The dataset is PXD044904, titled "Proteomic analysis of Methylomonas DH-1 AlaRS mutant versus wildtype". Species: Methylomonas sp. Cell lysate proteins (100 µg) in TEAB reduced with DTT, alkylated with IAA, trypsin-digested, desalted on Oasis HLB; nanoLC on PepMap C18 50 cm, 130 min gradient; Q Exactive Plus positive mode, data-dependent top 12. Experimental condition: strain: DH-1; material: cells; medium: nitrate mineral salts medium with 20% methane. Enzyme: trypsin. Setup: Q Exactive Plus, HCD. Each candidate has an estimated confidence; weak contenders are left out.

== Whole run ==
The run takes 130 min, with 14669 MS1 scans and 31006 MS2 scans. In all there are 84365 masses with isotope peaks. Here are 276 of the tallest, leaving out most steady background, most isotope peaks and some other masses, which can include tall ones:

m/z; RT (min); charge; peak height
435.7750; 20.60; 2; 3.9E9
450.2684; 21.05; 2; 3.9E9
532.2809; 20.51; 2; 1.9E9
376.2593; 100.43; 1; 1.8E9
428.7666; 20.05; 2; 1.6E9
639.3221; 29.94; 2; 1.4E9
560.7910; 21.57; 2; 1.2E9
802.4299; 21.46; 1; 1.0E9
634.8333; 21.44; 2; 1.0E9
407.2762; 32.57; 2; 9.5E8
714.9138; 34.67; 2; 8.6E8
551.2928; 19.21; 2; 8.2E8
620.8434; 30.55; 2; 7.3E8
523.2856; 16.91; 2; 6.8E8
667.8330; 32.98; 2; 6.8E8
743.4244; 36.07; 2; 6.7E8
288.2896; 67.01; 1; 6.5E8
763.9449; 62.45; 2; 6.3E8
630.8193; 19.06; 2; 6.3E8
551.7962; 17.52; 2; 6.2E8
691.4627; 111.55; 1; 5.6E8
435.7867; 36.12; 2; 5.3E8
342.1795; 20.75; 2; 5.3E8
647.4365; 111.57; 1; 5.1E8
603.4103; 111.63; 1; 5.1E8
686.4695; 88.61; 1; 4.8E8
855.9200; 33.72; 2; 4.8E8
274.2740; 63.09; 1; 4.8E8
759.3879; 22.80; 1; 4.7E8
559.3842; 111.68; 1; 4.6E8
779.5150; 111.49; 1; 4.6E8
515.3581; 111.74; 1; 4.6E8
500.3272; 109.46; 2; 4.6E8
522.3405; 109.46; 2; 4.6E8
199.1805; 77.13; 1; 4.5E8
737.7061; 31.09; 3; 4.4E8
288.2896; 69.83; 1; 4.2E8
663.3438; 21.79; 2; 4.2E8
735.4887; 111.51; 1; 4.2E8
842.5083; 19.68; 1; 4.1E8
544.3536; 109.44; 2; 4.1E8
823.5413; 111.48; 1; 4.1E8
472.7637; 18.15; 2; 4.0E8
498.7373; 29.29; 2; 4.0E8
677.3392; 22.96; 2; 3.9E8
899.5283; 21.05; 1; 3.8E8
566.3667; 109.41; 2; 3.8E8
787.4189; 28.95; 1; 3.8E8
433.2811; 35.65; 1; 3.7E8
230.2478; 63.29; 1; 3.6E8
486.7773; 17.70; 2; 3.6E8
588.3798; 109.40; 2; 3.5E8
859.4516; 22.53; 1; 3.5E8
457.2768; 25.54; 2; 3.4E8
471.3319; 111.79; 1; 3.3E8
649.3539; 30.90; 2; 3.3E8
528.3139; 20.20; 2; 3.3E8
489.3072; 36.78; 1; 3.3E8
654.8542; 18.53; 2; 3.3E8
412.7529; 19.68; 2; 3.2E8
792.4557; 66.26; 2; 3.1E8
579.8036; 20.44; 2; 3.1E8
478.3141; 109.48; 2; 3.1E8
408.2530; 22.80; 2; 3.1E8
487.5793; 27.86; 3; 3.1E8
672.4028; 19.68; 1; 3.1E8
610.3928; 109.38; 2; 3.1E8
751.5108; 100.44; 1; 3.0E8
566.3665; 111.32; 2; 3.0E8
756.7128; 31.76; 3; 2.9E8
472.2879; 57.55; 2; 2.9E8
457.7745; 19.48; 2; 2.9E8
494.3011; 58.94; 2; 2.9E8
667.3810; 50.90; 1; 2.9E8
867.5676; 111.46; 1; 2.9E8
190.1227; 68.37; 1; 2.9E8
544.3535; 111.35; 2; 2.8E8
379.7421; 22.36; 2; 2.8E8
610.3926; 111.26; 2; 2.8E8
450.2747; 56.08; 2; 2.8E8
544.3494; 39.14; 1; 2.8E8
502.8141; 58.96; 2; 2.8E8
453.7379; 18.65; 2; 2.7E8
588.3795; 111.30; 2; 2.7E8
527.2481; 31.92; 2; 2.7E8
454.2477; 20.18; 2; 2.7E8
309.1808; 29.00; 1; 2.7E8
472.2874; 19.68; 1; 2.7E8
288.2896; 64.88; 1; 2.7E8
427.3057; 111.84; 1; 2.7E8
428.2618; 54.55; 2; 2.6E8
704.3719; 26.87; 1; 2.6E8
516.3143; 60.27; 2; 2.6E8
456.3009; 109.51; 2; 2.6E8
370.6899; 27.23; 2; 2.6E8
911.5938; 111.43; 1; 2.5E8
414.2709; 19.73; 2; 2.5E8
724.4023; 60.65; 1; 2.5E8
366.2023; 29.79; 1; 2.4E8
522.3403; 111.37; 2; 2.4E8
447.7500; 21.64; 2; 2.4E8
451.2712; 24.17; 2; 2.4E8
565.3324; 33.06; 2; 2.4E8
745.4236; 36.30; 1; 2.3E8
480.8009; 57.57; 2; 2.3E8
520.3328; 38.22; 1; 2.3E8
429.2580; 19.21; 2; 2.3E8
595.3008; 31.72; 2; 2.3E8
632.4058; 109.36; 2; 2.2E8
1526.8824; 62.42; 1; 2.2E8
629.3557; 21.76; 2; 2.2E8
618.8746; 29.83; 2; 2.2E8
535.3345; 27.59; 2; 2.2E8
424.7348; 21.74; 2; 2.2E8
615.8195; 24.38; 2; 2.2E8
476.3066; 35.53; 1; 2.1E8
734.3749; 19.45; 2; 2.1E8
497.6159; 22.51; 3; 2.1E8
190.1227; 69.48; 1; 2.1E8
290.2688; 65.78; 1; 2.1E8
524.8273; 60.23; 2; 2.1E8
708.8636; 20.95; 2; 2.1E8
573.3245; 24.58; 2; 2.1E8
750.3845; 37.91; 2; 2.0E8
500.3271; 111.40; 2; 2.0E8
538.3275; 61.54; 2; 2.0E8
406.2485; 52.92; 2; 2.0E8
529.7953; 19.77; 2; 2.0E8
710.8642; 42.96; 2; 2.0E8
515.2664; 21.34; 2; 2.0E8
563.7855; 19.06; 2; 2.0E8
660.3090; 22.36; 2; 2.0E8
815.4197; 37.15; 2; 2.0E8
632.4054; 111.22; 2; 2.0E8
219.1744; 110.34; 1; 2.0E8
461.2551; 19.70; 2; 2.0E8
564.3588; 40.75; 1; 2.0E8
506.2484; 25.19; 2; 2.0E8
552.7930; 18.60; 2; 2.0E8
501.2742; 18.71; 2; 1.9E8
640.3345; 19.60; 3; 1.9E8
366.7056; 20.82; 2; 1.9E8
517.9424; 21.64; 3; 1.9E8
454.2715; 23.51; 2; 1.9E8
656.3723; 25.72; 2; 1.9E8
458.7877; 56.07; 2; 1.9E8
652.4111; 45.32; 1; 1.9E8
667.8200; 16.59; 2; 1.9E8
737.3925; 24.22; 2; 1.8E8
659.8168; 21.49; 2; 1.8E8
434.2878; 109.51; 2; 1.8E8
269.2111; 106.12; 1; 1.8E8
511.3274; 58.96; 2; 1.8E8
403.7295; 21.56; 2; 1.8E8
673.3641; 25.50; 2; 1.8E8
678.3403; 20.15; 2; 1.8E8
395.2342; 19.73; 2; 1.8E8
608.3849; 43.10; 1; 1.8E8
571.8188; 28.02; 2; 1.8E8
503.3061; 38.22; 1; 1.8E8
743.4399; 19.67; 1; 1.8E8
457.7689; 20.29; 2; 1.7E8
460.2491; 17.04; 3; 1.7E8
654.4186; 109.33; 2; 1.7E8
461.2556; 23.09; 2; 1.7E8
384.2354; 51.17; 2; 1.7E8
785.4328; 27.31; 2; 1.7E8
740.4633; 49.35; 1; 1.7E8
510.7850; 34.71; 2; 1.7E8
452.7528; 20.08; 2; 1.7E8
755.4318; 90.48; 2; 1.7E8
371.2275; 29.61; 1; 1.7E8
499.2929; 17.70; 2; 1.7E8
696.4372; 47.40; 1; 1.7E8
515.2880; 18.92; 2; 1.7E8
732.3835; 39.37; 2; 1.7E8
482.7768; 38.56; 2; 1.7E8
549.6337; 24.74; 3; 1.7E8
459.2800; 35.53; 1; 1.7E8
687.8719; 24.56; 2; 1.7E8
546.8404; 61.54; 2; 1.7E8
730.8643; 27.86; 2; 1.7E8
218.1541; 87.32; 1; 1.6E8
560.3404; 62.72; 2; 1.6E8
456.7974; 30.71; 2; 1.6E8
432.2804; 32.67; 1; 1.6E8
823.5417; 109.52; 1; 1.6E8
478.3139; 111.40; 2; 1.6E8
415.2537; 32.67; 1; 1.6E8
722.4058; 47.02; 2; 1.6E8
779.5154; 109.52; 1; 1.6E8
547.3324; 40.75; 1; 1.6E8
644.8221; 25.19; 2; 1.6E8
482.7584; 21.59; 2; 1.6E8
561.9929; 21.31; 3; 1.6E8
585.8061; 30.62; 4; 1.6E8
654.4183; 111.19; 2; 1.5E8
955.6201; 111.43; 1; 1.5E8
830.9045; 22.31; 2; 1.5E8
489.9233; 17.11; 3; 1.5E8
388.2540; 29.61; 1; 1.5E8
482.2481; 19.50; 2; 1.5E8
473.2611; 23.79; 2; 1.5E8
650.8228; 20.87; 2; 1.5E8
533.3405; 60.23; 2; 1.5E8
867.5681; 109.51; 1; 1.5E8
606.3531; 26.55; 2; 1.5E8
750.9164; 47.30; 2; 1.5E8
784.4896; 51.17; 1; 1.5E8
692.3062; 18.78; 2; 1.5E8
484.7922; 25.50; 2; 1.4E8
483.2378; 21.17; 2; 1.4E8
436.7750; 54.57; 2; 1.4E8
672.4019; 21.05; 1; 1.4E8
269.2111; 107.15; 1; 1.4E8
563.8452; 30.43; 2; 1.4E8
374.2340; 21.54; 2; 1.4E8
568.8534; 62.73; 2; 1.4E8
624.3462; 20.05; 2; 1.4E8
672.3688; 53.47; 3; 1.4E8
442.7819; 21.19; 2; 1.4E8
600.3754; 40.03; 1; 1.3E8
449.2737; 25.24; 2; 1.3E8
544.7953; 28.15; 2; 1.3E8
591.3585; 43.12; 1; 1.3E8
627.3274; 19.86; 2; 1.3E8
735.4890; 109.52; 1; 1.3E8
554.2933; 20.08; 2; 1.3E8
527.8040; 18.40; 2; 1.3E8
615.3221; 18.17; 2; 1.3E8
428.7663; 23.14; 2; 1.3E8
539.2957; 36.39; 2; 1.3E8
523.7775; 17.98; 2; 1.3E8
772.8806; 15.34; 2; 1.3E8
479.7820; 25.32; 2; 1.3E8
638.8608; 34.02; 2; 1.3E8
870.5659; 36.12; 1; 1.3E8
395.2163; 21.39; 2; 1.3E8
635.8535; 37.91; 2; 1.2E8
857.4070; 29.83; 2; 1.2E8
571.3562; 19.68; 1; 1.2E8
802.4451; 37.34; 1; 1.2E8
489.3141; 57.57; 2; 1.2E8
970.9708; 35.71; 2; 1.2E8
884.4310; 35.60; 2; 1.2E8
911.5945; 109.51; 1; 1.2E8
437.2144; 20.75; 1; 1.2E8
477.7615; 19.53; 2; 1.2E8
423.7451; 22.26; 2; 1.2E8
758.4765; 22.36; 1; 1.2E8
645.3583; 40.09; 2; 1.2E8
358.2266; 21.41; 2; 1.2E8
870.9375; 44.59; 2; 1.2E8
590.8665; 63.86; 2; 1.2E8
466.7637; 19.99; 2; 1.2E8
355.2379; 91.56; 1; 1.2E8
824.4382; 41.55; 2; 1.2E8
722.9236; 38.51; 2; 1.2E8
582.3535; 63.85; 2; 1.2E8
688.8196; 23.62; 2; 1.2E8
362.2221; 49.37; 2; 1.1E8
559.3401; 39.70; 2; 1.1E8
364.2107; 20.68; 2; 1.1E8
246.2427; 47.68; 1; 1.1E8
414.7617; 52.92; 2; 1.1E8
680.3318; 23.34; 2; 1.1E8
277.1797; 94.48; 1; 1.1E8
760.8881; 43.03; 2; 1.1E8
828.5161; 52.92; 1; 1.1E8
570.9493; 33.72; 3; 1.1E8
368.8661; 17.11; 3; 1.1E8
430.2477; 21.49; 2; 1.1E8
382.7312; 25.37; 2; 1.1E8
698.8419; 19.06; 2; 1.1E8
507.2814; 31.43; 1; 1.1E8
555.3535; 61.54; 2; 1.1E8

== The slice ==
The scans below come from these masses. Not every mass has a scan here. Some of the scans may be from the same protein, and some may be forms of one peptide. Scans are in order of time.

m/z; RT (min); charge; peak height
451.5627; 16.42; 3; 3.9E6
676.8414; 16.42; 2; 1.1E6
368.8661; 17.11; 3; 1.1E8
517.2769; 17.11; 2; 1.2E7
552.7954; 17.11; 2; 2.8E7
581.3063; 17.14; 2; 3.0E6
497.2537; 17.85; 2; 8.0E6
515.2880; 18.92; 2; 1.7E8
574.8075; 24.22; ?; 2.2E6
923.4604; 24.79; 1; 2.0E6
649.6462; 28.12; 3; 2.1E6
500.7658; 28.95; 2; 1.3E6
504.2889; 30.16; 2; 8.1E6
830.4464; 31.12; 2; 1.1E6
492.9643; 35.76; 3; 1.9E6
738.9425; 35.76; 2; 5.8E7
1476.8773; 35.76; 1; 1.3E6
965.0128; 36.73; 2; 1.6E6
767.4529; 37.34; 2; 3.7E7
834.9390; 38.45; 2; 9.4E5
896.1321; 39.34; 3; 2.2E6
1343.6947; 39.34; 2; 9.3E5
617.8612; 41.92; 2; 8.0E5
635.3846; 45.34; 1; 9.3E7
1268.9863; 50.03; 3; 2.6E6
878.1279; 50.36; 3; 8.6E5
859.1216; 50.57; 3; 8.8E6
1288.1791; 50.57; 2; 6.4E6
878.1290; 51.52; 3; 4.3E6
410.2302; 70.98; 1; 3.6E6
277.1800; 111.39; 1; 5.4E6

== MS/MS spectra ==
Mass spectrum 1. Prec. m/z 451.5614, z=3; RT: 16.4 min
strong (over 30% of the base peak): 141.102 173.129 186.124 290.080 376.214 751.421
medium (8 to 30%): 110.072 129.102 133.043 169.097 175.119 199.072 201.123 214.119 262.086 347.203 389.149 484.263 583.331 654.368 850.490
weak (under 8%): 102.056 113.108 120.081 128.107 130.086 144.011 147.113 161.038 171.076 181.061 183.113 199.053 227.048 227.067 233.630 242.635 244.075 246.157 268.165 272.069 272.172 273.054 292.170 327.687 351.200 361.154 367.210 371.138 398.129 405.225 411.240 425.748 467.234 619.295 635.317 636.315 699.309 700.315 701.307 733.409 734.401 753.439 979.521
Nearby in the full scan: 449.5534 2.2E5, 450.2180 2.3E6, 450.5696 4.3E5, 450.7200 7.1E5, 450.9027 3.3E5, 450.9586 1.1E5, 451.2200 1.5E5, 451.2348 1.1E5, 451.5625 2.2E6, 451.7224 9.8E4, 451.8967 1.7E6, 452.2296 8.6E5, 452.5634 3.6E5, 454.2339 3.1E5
Top hit: (carb)-AVC(cam)EVPAVHTAR
Reliability: good, 85%
From: D-3-phosphoglycerate dehydrogenase (A1507_00010, A0A177NMN0, Methylomonas koyamae)
Assignments: y1 at 175.12, y2 at 246.16, y3 at 347.20, y4 at 484.26, y4 2+ at 242.64, y5 at 583.33, y5 2+ at 292.17, y6 at 654.37, y6 2+ at 327.69, y7 at 751.42, y7 2+ at 376.21, y8 at 850.49, y8 2+ at 425.75, b2 at 214.12, b6 at 699.31, y4-NH3 at 467.23, y4-H2O 2+ at 233.63, y7-H2O at 733.41, y7-NH3 at 734.40, y7-H2O 2+ at 367.21, a2 at 186.12, internal PA-CO at 141.10, internal PA at 169.10, internal C(cam)E-CO at 262.09, internal VPA at 268.17, internal C(cam)E-H2O at 272.07, internal C(cam)E at 290.08, internal VC(cam)E-H2O at 371.14, internal VC(cam)E at 389.15, internal PAVH at 405.23, imm(E) at 102.06, imm(H) at 110.07, imm(C(cam)) at 133.04

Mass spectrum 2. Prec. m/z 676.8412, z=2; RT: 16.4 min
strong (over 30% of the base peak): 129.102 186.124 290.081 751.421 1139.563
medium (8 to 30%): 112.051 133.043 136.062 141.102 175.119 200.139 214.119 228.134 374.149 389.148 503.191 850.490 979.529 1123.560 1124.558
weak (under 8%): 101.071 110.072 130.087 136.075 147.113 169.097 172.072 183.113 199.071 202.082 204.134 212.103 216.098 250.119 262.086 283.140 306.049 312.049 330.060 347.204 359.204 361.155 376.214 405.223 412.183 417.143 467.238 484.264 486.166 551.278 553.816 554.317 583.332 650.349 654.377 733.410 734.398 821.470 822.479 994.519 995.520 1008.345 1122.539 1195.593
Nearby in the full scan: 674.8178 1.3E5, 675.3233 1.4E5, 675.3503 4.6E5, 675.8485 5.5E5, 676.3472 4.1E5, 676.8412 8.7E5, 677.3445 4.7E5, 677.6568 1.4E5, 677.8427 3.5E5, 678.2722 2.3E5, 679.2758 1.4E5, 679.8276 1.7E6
The same neutral mass as scan 1, at another charge and at about the same time. Shared peaks include scan 1's b2, y1, y3, y4, y5, y7, y7 2+ and y8.
Top hit: (carb)-AVC(cam)EVPAVHTAR
Reliability: fair, 75%
From: D-3-phosphoglycerate dehydrogenase (A1507_00010, A0A177NMN0, Methylomonas koyamae), if the peptide is right
Assignments: y1 at 175.12, y3 at 347.20, y4 at 484.26, y5 at 583.33, y7 at 751.42, y7 2+ at 376.21, y8 at 850.49, y9 at 979.53, y10 at 1139.56, b2 at 214.12, b3 at 374.15, b4 at 503.19, y4-NH3 at 467.24, y7-H2O at 733.41, y7-NH3 at 734.40, y10-NH3 at 1122.54, a2 at 186.12, internal PA-CO at 141.10, internal PA at 169.10, internal C(cam)E-CO at 262.09, internal C(cam)E at 290.08, internal VC(cam)E at 389.15, internal PAVH at 405.22, imm(H) at 110.07, imm(C(cam)) at 133.04

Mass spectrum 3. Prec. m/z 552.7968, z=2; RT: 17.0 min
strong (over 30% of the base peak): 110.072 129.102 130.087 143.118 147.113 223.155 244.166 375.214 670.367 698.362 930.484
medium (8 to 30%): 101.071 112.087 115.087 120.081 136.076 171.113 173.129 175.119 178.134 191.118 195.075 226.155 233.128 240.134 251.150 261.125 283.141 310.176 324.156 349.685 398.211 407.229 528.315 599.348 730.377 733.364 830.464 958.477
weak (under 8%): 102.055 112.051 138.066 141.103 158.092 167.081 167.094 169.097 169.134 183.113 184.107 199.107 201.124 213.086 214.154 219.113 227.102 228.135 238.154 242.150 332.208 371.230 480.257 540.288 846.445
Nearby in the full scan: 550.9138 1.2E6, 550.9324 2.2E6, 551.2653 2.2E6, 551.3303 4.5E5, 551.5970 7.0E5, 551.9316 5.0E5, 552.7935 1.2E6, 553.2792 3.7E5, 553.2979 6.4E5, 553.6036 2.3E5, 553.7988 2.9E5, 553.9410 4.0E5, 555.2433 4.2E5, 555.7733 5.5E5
Top hit: AFRPPEPYK
Reliability: firm, 99%
From: Large ribosomal subunit protein uL6 (rplF, A0A291INQ8, Methylomonas koyamae)
Assignments: y1 at 147.11, y2 at 310.18, y3 at 407.23, y6 at 730.38, b2 at 219.11, b3 at 375.21, b6 at 698.36, b6 2+ at 349.69, b7 2+ at 398.21, b8 at 958.48, y1-H2O at 129.10, y1-NH3 at 130.09, a2 at 191.12, a6 at 670.37, a8 at 930.48, internal PPE at 324.16, internal RPPE at 480.26, imm(E) at 102.06, imm(R-NH3) at 112.09, imm(F) at 120.08, imm(Y) at 136.08

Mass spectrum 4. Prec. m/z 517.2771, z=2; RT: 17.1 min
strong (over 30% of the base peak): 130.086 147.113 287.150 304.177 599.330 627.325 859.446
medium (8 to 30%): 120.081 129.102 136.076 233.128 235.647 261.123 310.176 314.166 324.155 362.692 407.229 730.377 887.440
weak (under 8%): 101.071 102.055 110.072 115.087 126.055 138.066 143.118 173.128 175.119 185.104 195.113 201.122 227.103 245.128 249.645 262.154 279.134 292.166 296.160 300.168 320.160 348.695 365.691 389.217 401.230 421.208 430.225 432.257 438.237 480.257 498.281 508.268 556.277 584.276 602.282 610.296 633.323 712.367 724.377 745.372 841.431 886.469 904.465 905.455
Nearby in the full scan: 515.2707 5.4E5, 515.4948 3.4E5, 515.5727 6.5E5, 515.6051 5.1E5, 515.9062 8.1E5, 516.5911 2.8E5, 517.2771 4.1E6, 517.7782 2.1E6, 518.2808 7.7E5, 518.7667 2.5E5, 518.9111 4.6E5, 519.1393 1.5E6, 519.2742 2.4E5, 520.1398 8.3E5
Compared with scan 3, this peptide measures about 71.04 Da lighter. The two peak together, so the shorter may have broken off the longer in the ion source. The peaks in common include that scan's y1, y2, y3 and y6. Shifted by that mass, divided by the ion's charge: that scan's b3 to 304.18 (b2 here), b6 to 627.33 (b5 here), b6 2+ to 314.17 (b5 2+ here), b7 2+ to 362.69 (b6 2+ here), b8 to 887.44 (b7 here).
Top hit: FRPPEPYK
Reliability: firm, 99%
From: Large ribosomal subunit protein uL6 (rplF, A0A291INQ8, Methylomonas koyamae)
Assignments: y1 at 147.11, y2 at 310.18, y3 at 407.23, y5 at 633.32, y6 at 730.38, y6 2+ at 365.69, b2 at 304.18, b3 at 401.23, b4 at 498.28, b4 2+ at 249.65, b5 at 627.33, b5 2+ at 314.17, b6 at 724.38, b6 2+ at 362.69, b7 at 887.44, y1-H2O at 129.10, y1-NH3 at 130.09, y2-H2O at 292.17, y3-H2O at 389.22, y6-H2O at 712.37, b2-NH3 at 287.15, b5-NH3 at 610.30, a5 at 599.33, a7 at 859.45, prec-H2O 2+ at 508.27, internal PP at 195.11, internal PE at 227.10, internal PY-CO at 233.13, internal PY at 261.12, internal PPE at 324.16, internal PPEP at 421.21, internal RPPE at 480.26, imm(E) at 102.06, imm(F) at 120.08, imm(Y) at 136.08

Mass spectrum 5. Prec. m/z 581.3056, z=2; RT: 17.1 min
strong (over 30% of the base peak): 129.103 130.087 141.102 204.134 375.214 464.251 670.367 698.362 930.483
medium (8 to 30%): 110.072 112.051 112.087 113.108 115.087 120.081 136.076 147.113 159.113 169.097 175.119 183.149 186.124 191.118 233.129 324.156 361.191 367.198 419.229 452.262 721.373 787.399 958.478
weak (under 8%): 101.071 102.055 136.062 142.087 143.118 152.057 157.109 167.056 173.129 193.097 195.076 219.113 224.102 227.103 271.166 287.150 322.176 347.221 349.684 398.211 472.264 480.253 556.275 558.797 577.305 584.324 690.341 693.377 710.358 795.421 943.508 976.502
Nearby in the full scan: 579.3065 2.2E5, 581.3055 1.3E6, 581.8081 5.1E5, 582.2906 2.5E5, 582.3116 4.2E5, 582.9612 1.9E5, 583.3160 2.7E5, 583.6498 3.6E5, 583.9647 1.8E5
Top hit: no reliable match

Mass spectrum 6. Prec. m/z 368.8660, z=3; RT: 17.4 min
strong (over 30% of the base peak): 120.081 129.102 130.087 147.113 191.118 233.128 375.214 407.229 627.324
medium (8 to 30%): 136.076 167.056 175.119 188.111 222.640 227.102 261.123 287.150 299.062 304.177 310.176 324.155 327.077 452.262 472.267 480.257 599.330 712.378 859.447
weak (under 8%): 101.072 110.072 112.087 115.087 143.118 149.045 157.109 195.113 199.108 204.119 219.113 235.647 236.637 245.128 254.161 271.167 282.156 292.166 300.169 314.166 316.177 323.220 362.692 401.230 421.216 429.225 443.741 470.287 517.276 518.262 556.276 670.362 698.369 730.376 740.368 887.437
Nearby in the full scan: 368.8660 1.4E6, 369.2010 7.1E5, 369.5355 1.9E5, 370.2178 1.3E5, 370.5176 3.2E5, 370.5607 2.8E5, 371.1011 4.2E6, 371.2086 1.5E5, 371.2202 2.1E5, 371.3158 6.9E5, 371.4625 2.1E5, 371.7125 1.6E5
The same neutral mass as scan 3, in a different charge state and at about the same time. Shared peaks include that scan's b2, b3, b6, y1, y2, y3 and y6.
Top hit: AFRPPEPYK
Reliability: firm, 99%
From: Large ribosomal subunit protein uL6 (rplF, A0A291INQ8, Methylomonas koyamae)
Assignments: y1 at 147.11, y2 at 310.18, y3 at 407.23, y3 2+ at 204.12, y6 at 730.38, y7 2+ at 443.74, y8 2+ at 517.28, b2 at 219.11, b3 at 375.21, b3 2+ at 188.11, b4 at 472.27, b4 2+ at 236.64, b6 at 698.37, y1-H2O at 129.10, y1-NH3 at 130.09, y2-H2O at 292.17, y4-H2O at 518.26, a2 at 191.12, a6 at 670.36, internal PP at 195.11, internal PE-CO at 199.11, internal PE at 227.10, internal PY-CO at 233.13, internal RP at 254.16, internal PY at 261.12, internal FR at 304.18, internal PPE at 324.16, internal FRP at 401.23, internal RPPE at 480.26, imm(R-NH3) at 112.09, imm(F) at 120.08, imm(Y) at 136.08

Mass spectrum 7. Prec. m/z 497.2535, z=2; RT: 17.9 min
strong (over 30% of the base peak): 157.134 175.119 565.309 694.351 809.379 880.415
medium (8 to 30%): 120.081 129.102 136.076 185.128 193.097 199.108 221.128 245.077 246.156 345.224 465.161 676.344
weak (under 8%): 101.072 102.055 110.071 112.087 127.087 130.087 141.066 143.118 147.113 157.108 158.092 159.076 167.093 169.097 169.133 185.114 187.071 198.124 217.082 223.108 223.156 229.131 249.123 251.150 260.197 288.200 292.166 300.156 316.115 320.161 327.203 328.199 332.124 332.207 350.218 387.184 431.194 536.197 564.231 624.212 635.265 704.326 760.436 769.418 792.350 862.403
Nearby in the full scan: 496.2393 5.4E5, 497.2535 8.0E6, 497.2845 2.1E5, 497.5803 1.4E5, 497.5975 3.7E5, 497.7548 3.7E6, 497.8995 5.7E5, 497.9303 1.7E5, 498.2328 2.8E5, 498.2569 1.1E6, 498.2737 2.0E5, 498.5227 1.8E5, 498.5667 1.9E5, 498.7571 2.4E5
Top hit: LADE(cam)YVAR
Reliability: tentative, 40%
Also possible: IADE(cam)YVAR (speculative, 5%)
Mass alone cannot separate the I and L versions.
From: Large ribosomal subunit protein uL6 (rplF, A0A291INQ8, Methylomonas koyamae), if the peptide is right
Assignments for the leading candidate: y1 at 175.12, y2 at 246.16, y3 at 345.22, y5 at 694.35, y6 at 809.38, y7 at 880.42, b2 at 185.13, b3 at 300.16, y1-H2O at 157.11, y1-NH3 at 158.09, y2-NH3 at 229.13, y3-NH3 at 328.20, y5-H2O at 676.34, y6-NH3 at 792.35, y7-H2O at 862.40, a2 at 157.13, internal AD-CO at 159.08, internal AD at 187.07, internal DE(cam)Y at 465.16, internal ADE(cam)Y at 536.20, internal DE(cam)YV at 564.23, imm(R-NH3) at 112.09, imm(Y) at 136.08

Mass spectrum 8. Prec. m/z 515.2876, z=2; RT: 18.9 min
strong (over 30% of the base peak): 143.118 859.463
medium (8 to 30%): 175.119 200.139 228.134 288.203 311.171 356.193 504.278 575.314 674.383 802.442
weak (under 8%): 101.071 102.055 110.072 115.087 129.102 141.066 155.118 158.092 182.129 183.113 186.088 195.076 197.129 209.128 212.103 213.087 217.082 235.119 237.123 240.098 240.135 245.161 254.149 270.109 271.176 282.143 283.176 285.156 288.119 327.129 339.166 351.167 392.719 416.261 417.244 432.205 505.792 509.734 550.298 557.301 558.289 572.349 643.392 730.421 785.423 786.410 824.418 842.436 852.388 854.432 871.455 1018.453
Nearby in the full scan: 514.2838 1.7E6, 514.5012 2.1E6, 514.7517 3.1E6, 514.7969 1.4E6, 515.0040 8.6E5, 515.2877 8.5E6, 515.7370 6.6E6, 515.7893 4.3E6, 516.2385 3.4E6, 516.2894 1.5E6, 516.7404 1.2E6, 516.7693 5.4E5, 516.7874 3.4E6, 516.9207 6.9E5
Top hit: (cam)-LGQVASEIR
Reliability: fair, 80%
From: Large ribosomal subunit protein uL6 (rplF, A0A291INQ8, Methylomonas koyamae), if the peptide is right
Assignments: y1 at 175.12, y2 at 288.20, y3 at 417.24, y4 at 504.28, y5 at 575.31, y6 at 674.38, y7 at 802.44, y8 at 859.46, b2 at 228.13, b3 at 356.19, y1-NH3 at 158.09, y2-NH3 at 271.18, y5-H2O at 557.30, y5-NH3 at 558.29, y7-H2O 2+ at 392.72, y8-NH3 at 842.44, b3-NH3 at 339.17, a1 at 143.12, a2 at 200.14, internal GQ at 186.09, internal SE at 217.08, internal ASE-H2O at 270.11, internal GQV at 285.16, internal ASE at 288.12, imm(Q) at 101.07, imm(E) at 102.06

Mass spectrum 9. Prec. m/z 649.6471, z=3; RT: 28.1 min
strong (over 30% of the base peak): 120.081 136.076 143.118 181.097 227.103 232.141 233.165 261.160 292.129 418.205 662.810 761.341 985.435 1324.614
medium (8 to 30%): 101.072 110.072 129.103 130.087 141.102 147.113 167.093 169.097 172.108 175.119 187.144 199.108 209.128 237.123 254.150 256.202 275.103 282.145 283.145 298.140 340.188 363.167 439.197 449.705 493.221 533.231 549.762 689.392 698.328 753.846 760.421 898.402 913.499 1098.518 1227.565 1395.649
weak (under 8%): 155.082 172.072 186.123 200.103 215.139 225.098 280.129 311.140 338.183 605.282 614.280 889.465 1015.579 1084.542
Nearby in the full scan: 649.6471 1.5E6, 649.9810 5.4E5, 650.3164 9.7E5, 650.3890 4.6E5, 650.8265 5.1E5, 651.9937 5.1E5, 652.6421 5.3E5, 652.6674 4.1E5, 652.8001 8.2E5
Top hit: IFYQAPEISHLDDGEGR
Reliability: firm, 99%
From: DNA mismatch repair protein MutS (A1355_01785, A0A177P0S9, Methylomonas koyamae)
Assignments: y1 at 175.12, y2 at 232.14, y3 2+ at 181.10, y4 at 418.21, y5 at 533.23, y7 at 761.34, y8 at 898.40, y8 2+ at 449.71, y9 at 985.44, y9 2+ at 493.22, y10 at 1098.52, y10 2+ at 549.76, y11 at 1227.57, y11 2+ at 614.28, y12 at 1324.61, y12 2+ at 662.81, y13 at 1395.65, y13 2+ at 698.33, b2 at 261.16, y11-H2O 2+ at 605.28, y14-NH3 2+ at 753.85, a2 at 233.17, internal AP-CO at 141.10, internal AP at 169.10, internal QA-CO at 172.11, internal PE-CO at 199.11, internal QA at 200.10, internal SH at 225.10, internal PE at 227.10, internal APE-H2O at 280.13, internal FY-CO at 283.15, internal YQ at 292.13, internal APE at 298.14, internal FY at 311.14, internal ISH at 338.18, internal PEI at 340.19, internal YQA at 363.17, internal FYQ at 439.20, imm(Q) at 101.07, imm(H) at 110.07, imm(F) at 120.08, imm(Y) at 136.08

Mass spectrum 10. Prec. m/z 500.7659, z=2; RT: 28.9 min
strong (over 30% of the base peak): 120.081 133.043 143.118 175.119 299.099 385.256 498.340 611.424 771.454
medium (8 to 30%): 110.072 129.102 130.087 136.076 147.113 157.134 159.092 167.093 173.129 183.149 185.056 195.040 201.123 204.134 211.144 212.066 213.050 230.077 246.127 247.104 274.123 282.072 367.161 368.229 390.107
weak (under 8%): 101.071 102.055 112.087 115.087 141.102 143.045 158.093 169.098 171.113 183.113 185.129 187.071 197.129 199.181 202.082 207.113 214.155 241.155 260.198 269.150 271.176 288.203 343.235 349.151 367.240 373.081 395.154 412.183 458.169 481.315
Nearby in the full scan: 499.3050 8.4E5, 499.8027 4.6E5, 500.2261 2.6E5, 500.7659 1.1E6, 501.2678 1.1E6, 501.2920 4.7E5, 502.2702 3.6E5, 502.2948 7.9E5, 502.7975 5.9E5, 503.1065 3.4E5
Top hit: DNC(cam)IIPLR
Reliability: firm, 99%
From: DNA mismatch repair protein MutS (A1355_01785, A0A177P0S9, Methylomonas koyamae)
Assignments: y1 at 175.12, y2 at 288.20, y3 at 385.26, y4 at 498.34, y5 at 611.42, y6 at 771.45, b2 at 230.08, b3 at 390.11, y1-NH3 at 158.09, y2-NH3 at 271.18, y3-NH3 at 368.23, y4-NH3 at 481.32, b2-H2O at 212.07, b2-NH3 at 213.05, b3-NH3 at 373.08, a2 at 202.08, internal IP-CO at 183.15, internal IP at 211.14, internal C(cam)I-CO at 246.13, internal C(cam)I at 274.12, imm(R-NH3) at 112.09, imm(C(cam)) at 133.04

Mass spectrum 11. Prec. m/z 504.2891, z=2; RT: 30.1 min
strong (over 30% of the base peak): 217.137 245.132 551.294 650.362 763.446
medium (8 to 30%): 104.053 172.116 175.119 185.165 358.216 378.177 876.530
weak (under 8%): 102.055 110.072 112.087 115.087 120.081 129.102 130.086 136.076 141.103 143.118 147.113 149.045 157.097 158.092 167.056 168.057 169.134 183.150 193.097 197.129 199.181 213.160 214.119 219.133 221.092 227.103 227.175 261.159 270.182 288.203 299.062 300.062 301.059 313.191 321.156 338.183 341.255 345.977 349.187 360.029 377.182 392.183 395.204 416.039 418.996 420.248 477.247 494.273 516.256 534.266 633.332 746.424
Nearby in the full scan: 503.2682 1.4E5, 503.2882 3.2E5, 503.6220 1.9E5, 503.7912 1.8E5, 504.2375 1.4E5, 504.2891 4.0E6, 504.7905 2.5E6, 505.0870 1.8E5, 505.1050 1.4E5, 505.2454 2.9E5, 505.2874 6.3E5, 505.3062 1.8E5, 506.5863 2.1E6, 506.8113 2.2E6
Top hit: MLLVGVGYR
Reliability: firm, 99%
From: Large ribosomal subunit protein uL6 (rplF, A0A291INQ8, Methylomonas koyamae)
Assignments: y1 at 175.12, y2 at 338.18, y3 at 395.20, y4 at 494.27, y5 at 551.29, y6 at 650.36, y7 at 763.45, y8 at 876.53, b2 at 245.13, b3 at 358.22, y1-NH3 at 158.09, y2-NH3 at 321.16, y3-NH3 at 378.18, y4-NH3 at 477.25, y5-NH3 at 534.27, y6-NH3 at 633.33, y7-NH3 at 746.42, a2 at 217.14, internal VG-CO at 129.10, internal VG at 157.10, internal LV-CO at 185.17, internal GY-CO at 193.10, internal LL-CO at 199.18, internal LV at 213.16, internal GVG at 214.12, internal GY at 221.09, internal LL at 227.18, internal LVG at 270.18, internal GVGY at 377.18, imm(M) at 104.05, imm(R-NH3) at 112.09, imm(Y) at 136.08

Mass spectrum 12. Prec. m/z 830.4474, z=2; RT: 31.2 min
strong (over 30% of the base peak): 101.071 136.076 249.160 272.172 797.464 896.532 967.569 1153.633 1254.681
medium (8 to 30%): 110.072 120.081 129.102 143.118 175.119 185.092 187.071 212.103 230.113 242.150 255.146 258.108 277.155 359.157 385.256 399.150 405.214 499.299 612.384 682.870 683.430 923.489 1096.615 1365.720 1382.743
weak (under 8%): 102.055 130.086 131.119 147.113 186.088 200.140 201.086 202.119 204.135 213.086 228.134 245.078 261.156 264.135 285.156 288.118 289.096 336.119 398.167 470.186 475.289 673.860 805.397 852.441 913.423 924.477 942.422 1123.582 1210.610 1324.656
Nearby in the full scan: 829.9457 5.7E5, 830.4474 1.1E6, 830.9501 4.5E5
Top hit: YLQTGEAVNALNLPR selected as M+1
Reliability: firm, 99%
From: D-3-phosphoglycerate dehydrogenase (A1507_00010, A0A177NMN0, Methylomonas koyamae)
Assignments: y1 at 175.12, y2 at 272.17, y3 at 385.26, y4 at 499.30, y5 at 612.38, y7 at 797.46, y8 at 896.53, y9 at 967.57, y10 at 1096.62, y11 at 1153.63, y12 at 1254.68, y13 at 1382.74, b2 at 277.16, b3 at 405.21, y2-NH3 at 255.15, y13-NH3 at 1365.72, y13-H2O 2+ at 682.87, a2 at 249.16, internal NA at 186.09, internal GE at 187.07, internal LN-CO at 200.14, internal EA at 201.09, internal QT-CO at 202.12, internal QT-H2O at 212.10, internal LN at 228.13, internal QT at 230.11, internal LQ at 242.15, internal GEA at 258.11, internal AVN at 285.16, internal TGE at 288.12, internal TGEA at 359.16, imm(Q) at 101.07, imm(E) at 102.06, imm(Y) at 136.08

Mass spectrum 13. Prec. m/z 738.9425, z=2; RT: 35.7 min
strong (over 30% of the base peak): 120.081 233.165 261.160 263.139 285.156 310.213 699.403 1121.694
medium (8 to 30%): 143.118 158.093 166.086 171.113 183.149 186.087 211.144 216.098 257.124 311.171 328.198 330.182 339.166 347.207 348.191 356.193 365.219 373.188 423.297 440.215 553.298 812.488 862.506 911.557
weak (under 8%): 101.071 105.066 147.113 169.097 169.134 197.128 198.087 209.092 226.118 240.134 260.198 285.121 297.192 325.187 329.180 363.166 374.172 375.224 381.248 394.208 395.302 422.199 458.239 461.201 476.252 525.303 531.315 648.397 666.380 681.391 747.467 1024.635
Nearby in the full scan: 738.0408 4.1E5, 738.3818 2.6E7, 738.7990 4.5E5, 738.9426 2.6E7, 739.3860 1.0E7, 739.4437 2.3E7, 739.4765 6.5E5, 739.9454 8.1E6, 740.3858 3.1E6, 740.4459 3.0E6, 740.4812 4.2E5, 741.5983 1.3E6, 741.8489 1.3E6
Top hit: VANAPIVLPAGVDIK
Reliability: firm, 99%
From: Large ribosomal subunit protein uL6 (rplF, A0A291INQ8, Methylomonas koyamae)
Assignments: y1 at 147.11, y2 at 260.20, y3 at 375.22, y5 at 531.32, y7 at 699.40, y8 at 812.49, y9 at 911.56, y10 at 1024.64, y11 at 1121.69, b2 at 171.11, b3 at 285.16, b4 at 356.19, y7-H2O at 681.39, b4-NH3 at 339.17, a2 at 143.12, a4 at 328.20, internal PAG at 226.12, internal ANA at 257.12, internal PIV at 310.21, internal PAGV at 325.19, internal APIV at 381.25, internal PIVL at 423.30, internal PAGVD at 440.22, internal PAGVDI at 553.30

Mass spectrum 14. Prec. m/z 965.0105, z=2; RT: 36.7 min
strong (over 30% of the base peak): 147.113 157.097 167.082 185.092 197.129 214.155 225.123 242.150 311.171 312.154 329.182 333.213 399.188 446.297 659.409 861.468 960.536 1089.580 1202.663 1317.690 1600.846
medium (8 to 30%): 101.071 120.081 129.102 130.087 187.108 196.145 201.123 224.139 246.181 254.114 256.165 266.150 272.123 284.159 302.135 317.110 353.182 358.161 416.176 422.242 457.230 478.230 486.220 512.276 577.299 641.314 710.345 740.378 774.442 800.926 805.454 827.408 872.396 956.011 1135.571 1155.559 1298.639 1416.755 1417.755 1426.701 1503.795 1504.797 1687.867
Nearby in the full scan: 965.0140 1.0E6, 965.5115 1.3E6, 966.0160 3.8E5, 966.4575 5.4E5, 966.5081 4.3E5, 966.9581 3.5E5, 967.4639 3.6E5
Top hit: QLSPSVDLEVSDNVISVK
Reliability: firm, 99%
From: Large ribosomal subunit protein uL6 (rplF, A0A291INQ8, Methylomonas koyamae)
Assignments: y1 at 147.11, y2 at 246.18, y3 at 333.21, y4 at 446.30, y6 at 659.41, y7 at 774.44, y8 at 861.47, y9 at 960.54, y10 at 1089.58, y11 at 1202.66, y12 at 1317.69, y13 at 1416.76, y14 at 1503.80, y15 at 1600.85, y15 2+ at 800.93, y16 at 1687.87, b2 at 242.15, b3 at 329.18, y1-H2O at 129.10, y1-NH3 at 130.09, b2-H2O at 224.14, b2-NH3 at 225.12, b3-H2O at 311.17, b3-NH3 at 312.15, a1 at 101.07, a2 at 214.16, prec-H2O 2+ at 956.01, internal SP-CO at 157.10, internal SP-H2O at 167.08, internal SP at 185.09, internal SV at 187.11, internal LS at 201.12, internal SPS-H2O at 254.11, internal PSV-H2O at 266.15, internal SPS at 272.12, internal PSV at 284.16, internal SVD at 302.14, internal SDN at 317.11, internal DLE at 358.16, internal PSVD at 399.19, internal VSDN at 416.18, internal VDLE at 457.23, internal PSVDLE at 641.31, y13 13C at 1417.76, y14 13C at 1504.80

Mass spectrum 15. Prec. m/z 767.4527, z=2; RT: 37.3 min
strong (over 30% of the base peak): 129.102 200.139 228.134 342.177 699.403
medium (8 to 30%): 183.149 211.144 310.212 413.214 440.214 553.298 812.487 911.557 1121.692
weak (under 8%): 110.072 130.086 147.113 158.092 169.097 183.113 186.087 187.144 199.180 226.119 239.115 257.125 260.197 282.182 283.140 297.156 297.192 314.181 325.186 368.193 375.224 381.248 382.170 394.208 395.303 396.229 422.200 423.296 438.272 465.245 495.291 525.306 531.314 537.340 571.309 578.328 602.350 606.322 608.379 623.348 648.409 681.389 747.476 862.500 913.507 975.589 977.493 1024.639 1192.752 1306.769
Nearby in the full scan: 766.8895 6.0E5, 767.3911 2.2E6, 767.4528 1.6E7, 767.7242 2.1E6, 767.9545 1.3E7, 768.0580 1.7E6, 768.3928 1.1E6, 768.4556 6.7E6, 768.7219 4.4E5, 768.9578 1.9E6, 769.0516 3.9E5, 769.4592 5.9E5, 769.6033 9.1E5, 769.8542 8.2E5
Against scan 13, the neutral mass is about 57.02 Da heavier. The peaks in common include scan 13's y2, y3, y5, y7, y8, y9, y10 and y11. Moved by the same mass: that scan's b2 to 228.13, b3 to 342.18, b4 to 413.21.
Top hit: (cam)-VANAPIVLPAGVDIK
Reliability: fair, 75%
From: Large ribosomal subunit protein uL6 (rplF, A0A291INQ8, Methylomonas koyamae), if the peptide is right
Assignments: y1 at 147.11, y2 at 260.20, y3 at 375.22, y5 at 531.31, y6 at 602.35, y7 at 699.40, y8 at 812.49, y9 at 911.56, y10 at 1024.64, y11 at 1121.69, y13 at 1306.77, b2 at 228.13, b3 at 342.18, b4 at 413.21, b6 at 623.35, y1-NH3 at 130.09, y7-H2O at 681.39, b6-NH3 at 606.32, a1 at 129.10, a2 at 200.14, a3 at 314.18, internal AN-CO at 158.09, internal AP at 169.10, internal PI-CO at 183.15, internal AN at 186.09, internal PI at 211.14, internal PAG at 226.12, internal ANA at 257.13, internal API at 282.18, internal NAP at 283.14, internal PIV at 310.21, internal PAGV at 325.19, internal APIV at 381.25, internal PIVL at 423.30, internal PAGVD at 440.21, internal PAGVDI at 553.30

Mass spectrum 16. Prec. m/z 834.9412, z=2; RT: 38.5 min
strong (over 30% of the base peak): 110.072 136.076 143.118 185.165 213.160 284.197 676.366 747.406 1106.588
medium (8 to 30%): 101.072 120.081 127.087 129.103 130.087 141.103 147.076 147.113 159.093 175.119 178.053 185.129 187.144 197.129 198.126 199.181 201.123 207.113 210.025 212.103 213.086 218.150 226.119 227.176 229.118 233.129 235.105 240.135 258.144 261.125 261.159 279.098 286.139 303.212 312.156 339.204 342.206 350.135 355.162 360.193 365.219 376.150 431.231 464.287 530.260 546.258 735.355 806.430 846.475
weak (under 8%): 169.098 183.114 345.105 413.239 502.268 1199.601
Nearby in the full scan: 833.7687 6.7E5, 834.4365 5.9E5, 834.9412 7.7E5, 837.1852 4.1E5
Top hit: VIAYDPYVAPDVFAK selected as M+1
Reliability: firm, 99%
From: D-3-phosphoglycerate dehydrogenase (A1507_00010, A0A177NMN0, Methylomonas koyamae)
Assignments: y1 at 147.11, y2 at 218.15, y3 at 365.22, y4 at 464.29, y6 at 676.37, y7 at 747.41, y8 at 846.48, y10 at 1106.59, b2 at 213.16, b3 at 284.20, y1-H2O at 129.10, y1-NH3 at 130.09, y2-NH3 at 201.12, a2 at 185.17, internal AP-CO at 141.10, internal AP at 169.10, internal IA at 185.13, internal DP at 213.09, internal PY-CO at 233.13, internal PY at 261.13, internal YD at 279.10, internal PDV at 312.16, internal AYD at 350.14, internal PYV at 360.19, internal YDP at 376.15, internal PYVA at 431.23, internal PDVFA at 530.26, imm(F) at 120.08, imm(Y) at 136.08

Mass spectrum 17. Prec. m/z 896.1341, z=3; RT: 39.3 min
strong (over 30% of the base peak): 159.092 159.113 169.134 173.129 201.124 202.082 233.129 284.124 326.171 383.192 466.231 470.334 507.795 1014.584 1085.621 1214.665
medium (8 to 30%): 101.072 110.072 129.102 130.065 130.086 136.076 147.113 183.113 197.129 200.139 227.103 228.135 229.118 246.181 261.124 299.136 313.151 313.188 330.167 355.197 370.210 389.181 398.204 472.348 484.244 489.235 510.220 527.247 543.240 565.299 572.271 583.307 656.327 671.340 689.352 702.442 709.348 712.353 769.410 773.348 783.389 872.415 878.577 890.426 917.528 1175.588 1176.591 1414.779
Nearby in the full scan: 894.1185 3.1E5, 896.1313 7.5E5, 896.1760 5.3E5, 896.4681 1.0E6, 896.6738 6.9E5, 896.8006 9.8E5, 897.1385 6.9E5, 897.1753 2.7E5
Top hit: SNPVEYTVPEGVTVEAPSQTELLVK
Reliability: firm, 99%
From: Large ribosomal subunit protein uL6 (rplF, A0A291INQ8, Methylomonas koyamae)
Assignments: y1 at 147.11, y2 at 246.18, y4 at 472.35, y6 at 702.44, y8 at 917.53, y9 at 1014.58, y9 2+ at 507.80, y10 at 1085.62, y11 at 1214.67, y13 at 1414.78, b2 at 202.08, b3 at 299.14, b4 at 398.20, b5 at 527.25, b8 at 890.43, y1-H2O at 129.10, y1-NH3 at 130.09, b5-NH3 at 510.22, b7-H2O at 773.35, b8-H2O at 872.42, a4 at 370.21, internal PEG at 284.12, internal PSQ at 313.15, internal PVE at 326.17, internal TVE at 330.17, internal VPEG at 383.19, internal PEGVT at 484.24, internal PVEY at 489.24, internal PSQTE at 543.24, internal PEGVTV at 583.31, internal PSQTEL at 656.33, internal PVEYTV at 689.35, imm(Q) at 101.07, imm(Y) at 136.08

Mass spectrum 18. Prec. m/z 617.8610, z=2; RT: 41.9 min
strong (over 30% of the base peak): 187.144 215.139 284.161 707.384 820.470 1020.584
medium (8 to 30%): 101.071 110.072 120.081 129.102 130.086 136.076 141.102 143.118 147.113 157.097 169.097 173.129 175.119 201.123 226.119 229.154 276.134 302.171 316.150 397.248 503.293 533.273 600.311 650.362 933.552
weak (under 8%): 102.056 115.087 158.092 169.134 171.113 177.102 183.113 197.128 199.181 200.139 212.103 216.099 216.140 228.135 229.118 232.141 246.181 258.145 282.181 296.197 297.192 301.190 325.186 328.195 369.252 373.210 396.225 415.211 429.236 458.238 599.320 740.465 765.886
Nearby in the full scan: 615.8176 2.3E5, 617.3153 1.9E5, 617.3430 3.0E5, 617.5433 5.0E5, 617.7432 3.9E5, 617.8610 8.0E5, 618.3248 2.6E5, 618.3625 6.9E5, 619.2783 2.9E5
Top hit: TLSILGFGTIGR
Reliability: firm, 99%
From: D-3-phosphoglycerate dehydrogenase (A1507_00010, A0A177NMN0, Methylomonas koyamae)
Assignments: y1 at 175.12, y2 at 232.14, y5 at 503.29, y6 at 650.36, y7 at 707.38, y8 at 820.47, y9 at 933.55, y10 at 1020.58, b2 at 215.14, b3 at 302.17, y1-NH3 at 158.09, y3-NH3 at 328.20, b2-H2O at 197.13, b3-H2O at 284.16, b4-H2O at 397.25, a2 at 187.14, internal LG-CO at 143.12, internal LG at 171.11, internal LS-CO at 173.13, internal LS-H2O at 183.11, internal LS at 201.12, imm(F) at 120.08

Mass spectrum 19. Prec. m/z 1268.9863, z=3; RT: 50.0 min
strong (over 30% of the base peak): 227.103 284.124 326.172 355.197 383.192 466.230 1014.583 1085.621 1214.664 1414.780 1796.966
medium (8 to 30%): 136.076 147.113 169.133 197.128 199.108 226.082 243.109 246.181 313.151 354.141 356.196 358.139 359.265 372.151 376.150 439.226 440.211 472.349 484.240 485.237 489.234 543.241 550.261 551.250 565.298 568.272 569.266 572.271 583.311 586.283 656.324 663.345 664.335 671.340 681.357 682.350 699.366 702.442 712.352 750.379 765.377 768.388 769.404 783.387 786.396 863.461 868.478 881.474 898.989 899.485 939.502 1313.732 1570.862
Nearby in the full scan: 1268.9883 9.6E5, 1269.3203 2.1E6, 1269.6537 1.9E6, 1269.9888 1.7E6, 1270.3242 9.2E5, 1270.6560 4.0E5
Against scan 17, the neutral mass is about 1118.56 Da heavier. Recurring here: scan 17's y1, y2, y4, y6, y9, y10, y11 and y13.
Top hit: ENQLTLSLGYSNPVEYTVPEGVTVEAPSQTELLVK
Reliability: firm, 99%
From: Large ribosomal subunit protein uL6 (rplF, A0A291INQ8, Methylomonas koyamae)
Assignments: y1 at 147.11, y2 at 246.18, y3 at 359.27, y4 at 472.35, y6 at 702.44, y9 at 1014.58, y10 at 1085.62, y11 at 1214.66, y12 at 1313.73, y13 at 1414.78, y15 at 1570.86, y17 at 1796.97, y17 2+ at 898.99, b3 at 372.15, b4 at 485.24, b5 at 586.28, b6 at 699.37, b7 at 786.40, b8 at 899.49, b2-H2O at 226.08, b3-H2O at 354.14, b5-H2O at 568.27, b6-H2O at 681.36, b7-H2O at 768.39, b8-H2O at 881.47, internal PV-CO at 169.13, internal PV at 197.13, internal PE-CO at 199.11, internal PE at 227.10, internal NQ at 243.11, internal PEG at 284.12, internal PSQ at 313.15, internal PVE at 326.17, internal VPEG at 383.19, internal NPVE at 440.21, internal PEGVT at 484.24, internal PVEY at 489.23, internal PSQTE at 543.24, internal PEGVTV at 583.31, internal PSQTEL at 656.32, imm(Y) at 136.08

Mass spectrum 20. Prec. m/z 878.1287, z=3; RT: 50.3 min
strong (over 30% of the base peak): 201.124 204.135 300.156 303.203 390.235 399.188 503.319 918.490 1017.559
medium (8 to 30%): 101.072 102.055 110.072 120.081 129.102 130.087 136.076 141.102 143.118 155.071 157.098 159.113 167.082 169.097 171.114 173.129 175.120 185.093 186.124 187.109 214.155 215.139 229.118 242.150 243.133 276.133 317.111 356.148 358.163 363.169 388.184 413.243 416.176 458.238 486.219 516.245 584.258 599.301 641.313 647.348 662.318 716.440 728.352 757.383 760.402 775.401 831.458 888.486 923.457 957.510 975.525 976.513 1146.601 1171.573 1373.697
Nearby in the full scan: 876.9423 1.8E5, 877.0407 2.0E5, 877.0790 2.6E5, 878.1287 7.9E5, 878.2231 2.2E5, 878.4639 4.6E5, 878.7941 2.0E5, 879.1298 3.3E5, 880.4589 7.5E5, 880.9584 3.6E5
Top hit: unassigned

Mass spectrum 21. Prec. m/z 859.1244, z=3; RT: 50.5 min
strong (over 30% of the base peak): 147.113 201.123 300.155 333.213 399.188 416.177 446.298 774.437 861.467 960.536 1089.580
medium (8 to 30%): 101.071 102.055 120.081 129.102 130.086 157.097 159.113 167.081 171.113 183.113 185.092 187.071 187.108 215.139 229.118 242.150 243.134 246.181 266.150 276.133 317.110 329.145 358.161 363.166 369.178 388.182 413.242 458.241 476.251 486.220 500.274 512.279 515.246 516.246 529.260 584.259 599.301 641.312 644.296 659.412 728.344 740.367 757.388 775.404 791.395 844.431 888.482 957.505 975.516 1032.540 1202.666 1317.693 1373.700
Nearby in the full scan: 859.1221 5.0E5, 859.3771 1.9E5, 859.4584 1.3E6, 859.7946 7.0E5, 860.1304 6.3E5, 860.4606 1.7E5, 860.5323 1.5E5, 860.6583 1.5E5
Compared with scan 14, this peptide measures about 646.34 Da heavier. The peaks in common include scan 14's y4, y6, y7, y8, y9, y10, y11 and y12. Moved by the same mass: that scan's b2 to 888.48 (b8 here), b3 to 975.52 (b9 here).
Top hit: LGELSFQLSPSVDLEVSDNVISVK
Reliability: firm, 99%
From: Large ribosomal subunit protein uL6 (rplF, A0A291INQ8, Methylomonas koyamae)
Assignments: y1 at 147.11, y2 at 246.18, y3 at 333.21, y4 at 446.30, y6 at 659.41, y7 at 774.44, y8 at 861.47, y9 at 960.54, y10 at 1089.58, y11 at 1202.67, y12 at 1317.69, b2 at 171.11, b3 at 300.16, b4 at 413.24, b5 at 500.27, b7 at 775.40, b8 at 888.48, b9 at 975.52, b13 at 1373.70, y1-H2O at 129.10, y1-NH3 at 130.09, y4-NH3 2+ at 215.14, b7-H2O at 757.39, b9-H2O at 957.51, internal SP-CO at 157.10, internal SV-CO at 159.11, internal SP-H2O at 167.08, internal LS-H2O at 183.11, internal SP at 185.09, internal GE at 187.07, internal SV at 187.11, internal LS at 201.12, internal DL at 229.12, internal QL at 242.15, internal EL at 243.13, internal FQ at 276.13, internal SDN at 317.11, internal DNV at 329.15, internal DLE at 358.16, internal SFQ at 363.17, internal PSVD at 399.19, internal VSDN at 416.18, internal LSFQ at 476.25, internal PSVDLE at 641.31, imm(Q) at 101.07, imm(E) at 102.06, imm(F) at 120.08

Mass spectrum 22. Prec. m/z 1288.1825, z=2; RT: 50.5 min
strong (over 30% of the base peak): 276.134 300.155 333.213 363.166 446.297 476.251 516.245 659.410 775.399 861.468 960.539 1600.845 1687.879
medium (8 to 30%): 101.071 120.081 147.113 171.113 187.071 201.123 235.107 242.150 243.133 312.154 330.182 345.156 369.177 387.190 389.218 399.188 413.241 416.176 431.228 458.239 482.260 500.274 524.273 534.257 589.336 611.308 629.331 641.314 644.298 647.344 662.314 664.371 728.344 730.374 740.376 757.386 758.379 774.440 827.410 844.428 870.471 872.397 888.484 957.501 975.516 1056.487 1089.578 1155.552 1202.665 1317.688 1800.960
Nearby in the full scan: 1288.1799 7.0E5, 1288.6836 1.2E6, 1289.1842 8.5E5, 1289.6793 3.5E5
Same neutral mass as scan 21, in a different charge state and at about the same time. Shared peaks include that scan's y4, y6, y7, y8, y9, y10, y11 and y12.
Top hit: LGELSFQLSPSVDLEVSDNVISVK
Reliability: firm, 99%
From: Large ribosomal subunit protein uL6 (rplF, A0A291INQ8, Methylomonas koyamae)
Assignments: y1 at 147.11, y3 at 333.21, y4 at 446.30, y6 at 659.41, y7 at 774.44, y8 at 861.47, y9 at 960.54, y10 at 1089.58, y11 at 1202.67, y12 at 1317.69, y15 at 1600.85, y16 at 1687.88, y17 at 1800.96, b2 at 171.11, b3 at 300.16, b4 at 413.24, b5 at 500.27, b6 at 647.34, b7 at 775.40, b8 at 888.48, b9 at 975.52, b5-H2O at 482.26, b6-H2O at 629.33, b7-H2O at 757.39, b7-NH3 at 758.38, b8-H2O at 870.47, b9-H2O at 957.50, internal GE at 187.07, internal LS at 201.12, internal SF at 235.11, internal QL at 242.15, internal EL at 243.13, internal FQ at 276.13, internal SFQ-H2O at 345.16, internal SFQ at 363.17, internal GELS at 387.19, internal FQL at 389.22, internal PSVD at 399.19, internal VSDN at 416.18, internal LSFQ at 476.25, internal PSVDLE at 641.31, imm(Q) at 101.07, imm(F) at 120.08

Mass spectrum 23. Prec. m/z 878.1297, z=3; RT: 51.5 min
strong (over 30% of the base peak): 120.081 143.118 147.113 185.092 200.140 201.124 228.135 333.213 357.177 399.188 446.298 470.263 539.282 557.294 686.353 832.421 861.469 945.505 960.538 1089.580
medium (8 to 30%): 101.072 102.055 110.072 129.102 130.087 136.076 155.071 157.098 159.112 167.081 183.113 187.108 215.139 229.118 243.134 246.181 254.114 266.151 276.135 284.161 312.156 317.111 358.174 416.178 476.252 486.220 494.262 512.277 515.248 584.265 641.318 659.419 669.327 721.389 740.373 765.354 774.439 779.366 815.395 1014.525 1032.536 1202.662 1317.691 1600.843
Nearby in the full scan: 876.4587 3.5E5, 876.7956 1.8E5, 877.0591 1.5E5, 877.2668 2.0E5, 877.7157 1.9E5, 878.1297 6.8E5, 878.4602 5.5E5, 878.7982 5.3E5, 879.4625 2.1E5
Against scan 21, this peptide measures about 57.02 Da heavier. Recurring here: scan 21's y3, y4, y7, y8, y9, y10, y11 and y12. Moved by the same mass: scan 21's b2 to 228.14, b3 to 357.18, b4 to 470.26, b5 to 557.29, b7 to 832.42.
Top hit: (cam)-LGELSFQLSPSVDLEVSDNVISVK
Reliability: fair, 70%
From: Large ribosomal subunit protein uL6 (rplF, A0A291INQ8, Methylomonas koyamae), if the peptide is right
Assignments: y1 at 147.11, y2 at 246.18, y3 at 333.21, y4 at 446.30, y7 at 774.44, y8 at 861.47, y9 at 960.54, y10 at 1089.58, y11 at 1202.66, y12 at 1317.69, y15 at 1600.84, b2 at 228.14, b3 at 357.18, b4 at 470.26, b5 at 557.29, b7 at 832.42, b8 at 945.51, b9 at 1032.54, y1-H2O at 129.10, y1-NH3 at 130.09, y4-NH3 2+ at 215.14, b5-H2O at 539.28, b6-H2O at 686.35, b7-NH3 at 815.40, b9-H2O at 1014.53, a1 at 143.12, a2 at 200.14, internal SP-CO at 157.10, internal SV-CO at 159.11, internal SP-H2O at 167.08, internal LS-H2O at 183.11, internal SP at 185.09, internal SV at 187.11, internal LS at 201.12, internal DL at 229.12, internal EL at 243.13, internal PSV-H2O at 266.15, internal FQ at 276.14, internal PSV at 284.16, internal SDN at 317.11, internal PSVD at 399.19, internal VSDN at 416.18, internal LSFQ at 476.25, internal PSVDLE at 641.32, imm(Q) at 101.07, imm(E) at 102.06, imm(F) at 120.08

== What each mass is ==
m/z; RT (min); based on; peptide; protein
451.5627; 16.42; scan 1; (carb)-AVC(cam)EVPAVHTAR; D-3-phosphoglycerate dehydrogenase (A0A177NMN0)
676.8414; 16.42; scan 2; (carb)-AVC(cam)EVPAVHTAR (uncertain); D-3-phosphoglycerate dehydrogenase (A0A177NMN0), if the peptide is right
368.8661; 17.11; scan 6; AFRPPEPYK; rplF
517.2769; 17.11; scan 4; FRPPEPYK; rplF
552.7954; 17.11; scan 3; AFRPPEPYK; rplF
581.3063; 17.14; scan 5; unknown; -
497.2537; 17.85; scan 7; LADE(cam)YVAR (only a guess); rplF, if the peptide is right
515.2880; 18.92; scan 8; (cam)-LGQVASEIR (uncertain); rplF, if the peptide is right
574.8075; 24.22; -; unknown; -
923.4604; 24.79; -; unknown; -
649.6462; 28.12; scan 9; IFYQAPEISHLDDGEGR; DNA mismatch repair protein MutS (A0A177P0S9)
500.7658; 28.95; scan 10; DNC(cam)IIPLR; DNA mismatch repair protein MutS (A0A177P0S9)
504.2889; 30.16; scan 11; MLLVGVGYR; rplF
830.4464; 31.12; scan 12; YLQTGEAVNALNLPR selected as M+1; D-3-phosphoglycerate dehydrogenase (A0A177NMN0)
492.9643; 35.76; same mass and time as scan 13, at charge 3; VANAPIVLPAGVDIK; rplF
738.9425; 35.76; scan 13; VANAPIVLPAGVDIK; rplF
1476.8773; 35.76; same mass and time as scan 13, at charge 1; VANAPIVLPAGVDIK; rplF
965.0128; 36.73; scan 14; QLSPSVDLEVSDNVISVK; rplF
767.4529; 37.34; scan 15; (cam)-VANAPIVLPAGVDIK (uncertain); rplF, if the peptide is right
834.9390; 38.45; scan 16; VIAYDPYVAPDVFAK selected as M+1; D-3-phosphoglycerate dehydrogenase (A0A177NMN0)
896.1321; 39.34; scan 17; SNPVEYTVPEGVTVEAPSQTELLVK; rplF
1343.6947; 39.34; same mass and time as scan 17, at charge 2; SNPVEYTVPEGVTVEAPSQTELLVK; rplF
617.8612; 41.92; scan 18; TLSILGFGTIGR; D-3-phosphoglycerate dehydrogenase (A0A177NMN0)
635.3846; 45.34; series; probably a PEG-type polymer or detergent, one of a series 44.026 Da apart in neutral mass; -
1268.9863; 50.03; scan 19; ENQLTLSLGYSNPVEYTVPEGVTVEAPSQTELLVK; rplF
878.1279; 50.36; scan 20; unknown; -
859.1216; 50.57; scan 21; LGELSFQLSPSVDLEVSDNVISVK; rplF
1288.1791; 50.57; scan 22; LGELSFQLSPSVDLEVSDNVISVK; rplF
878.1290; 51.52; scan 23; (cam)-LGELSFQLSPSVDLEVSDNVISVK (uncertain); rplF, if the peptide is right
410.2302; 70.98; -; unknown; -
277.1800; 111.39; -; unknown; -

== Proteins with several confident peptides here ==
- Scans 1, 12, 16 and 18: 4 peptides of D-3-phosphoglycerate dehydrogenase (A1507_00010, A0A177NMN0, Methylomonas koyamae). These scans cover residues 143-154, 167-181, 302-316 and 512-523 of its 527 residues. Scan 2 may belong here too.
- Scans 3, 4, 6, 11, 13, 14, 17, 19, 21 and 22: 8 peptides of Large ribosomal subunit protein uL6 (rplF, A0A291INQ8, Methylomonas koyamae). These scans cover residues 4-18, 30-53, 87-95, 100-134 and 150-158 of its 177 residues. Scans 7, 8, 15 and 23 may belong here too.
- Scans 9 and 10: 2 peptides of DNA mismatch repair protein MutS (A1355_01785, A0A177P0S9, Methylomonas koyamae). These scans cover residues 266-273 and 395-411 of its 530 residues.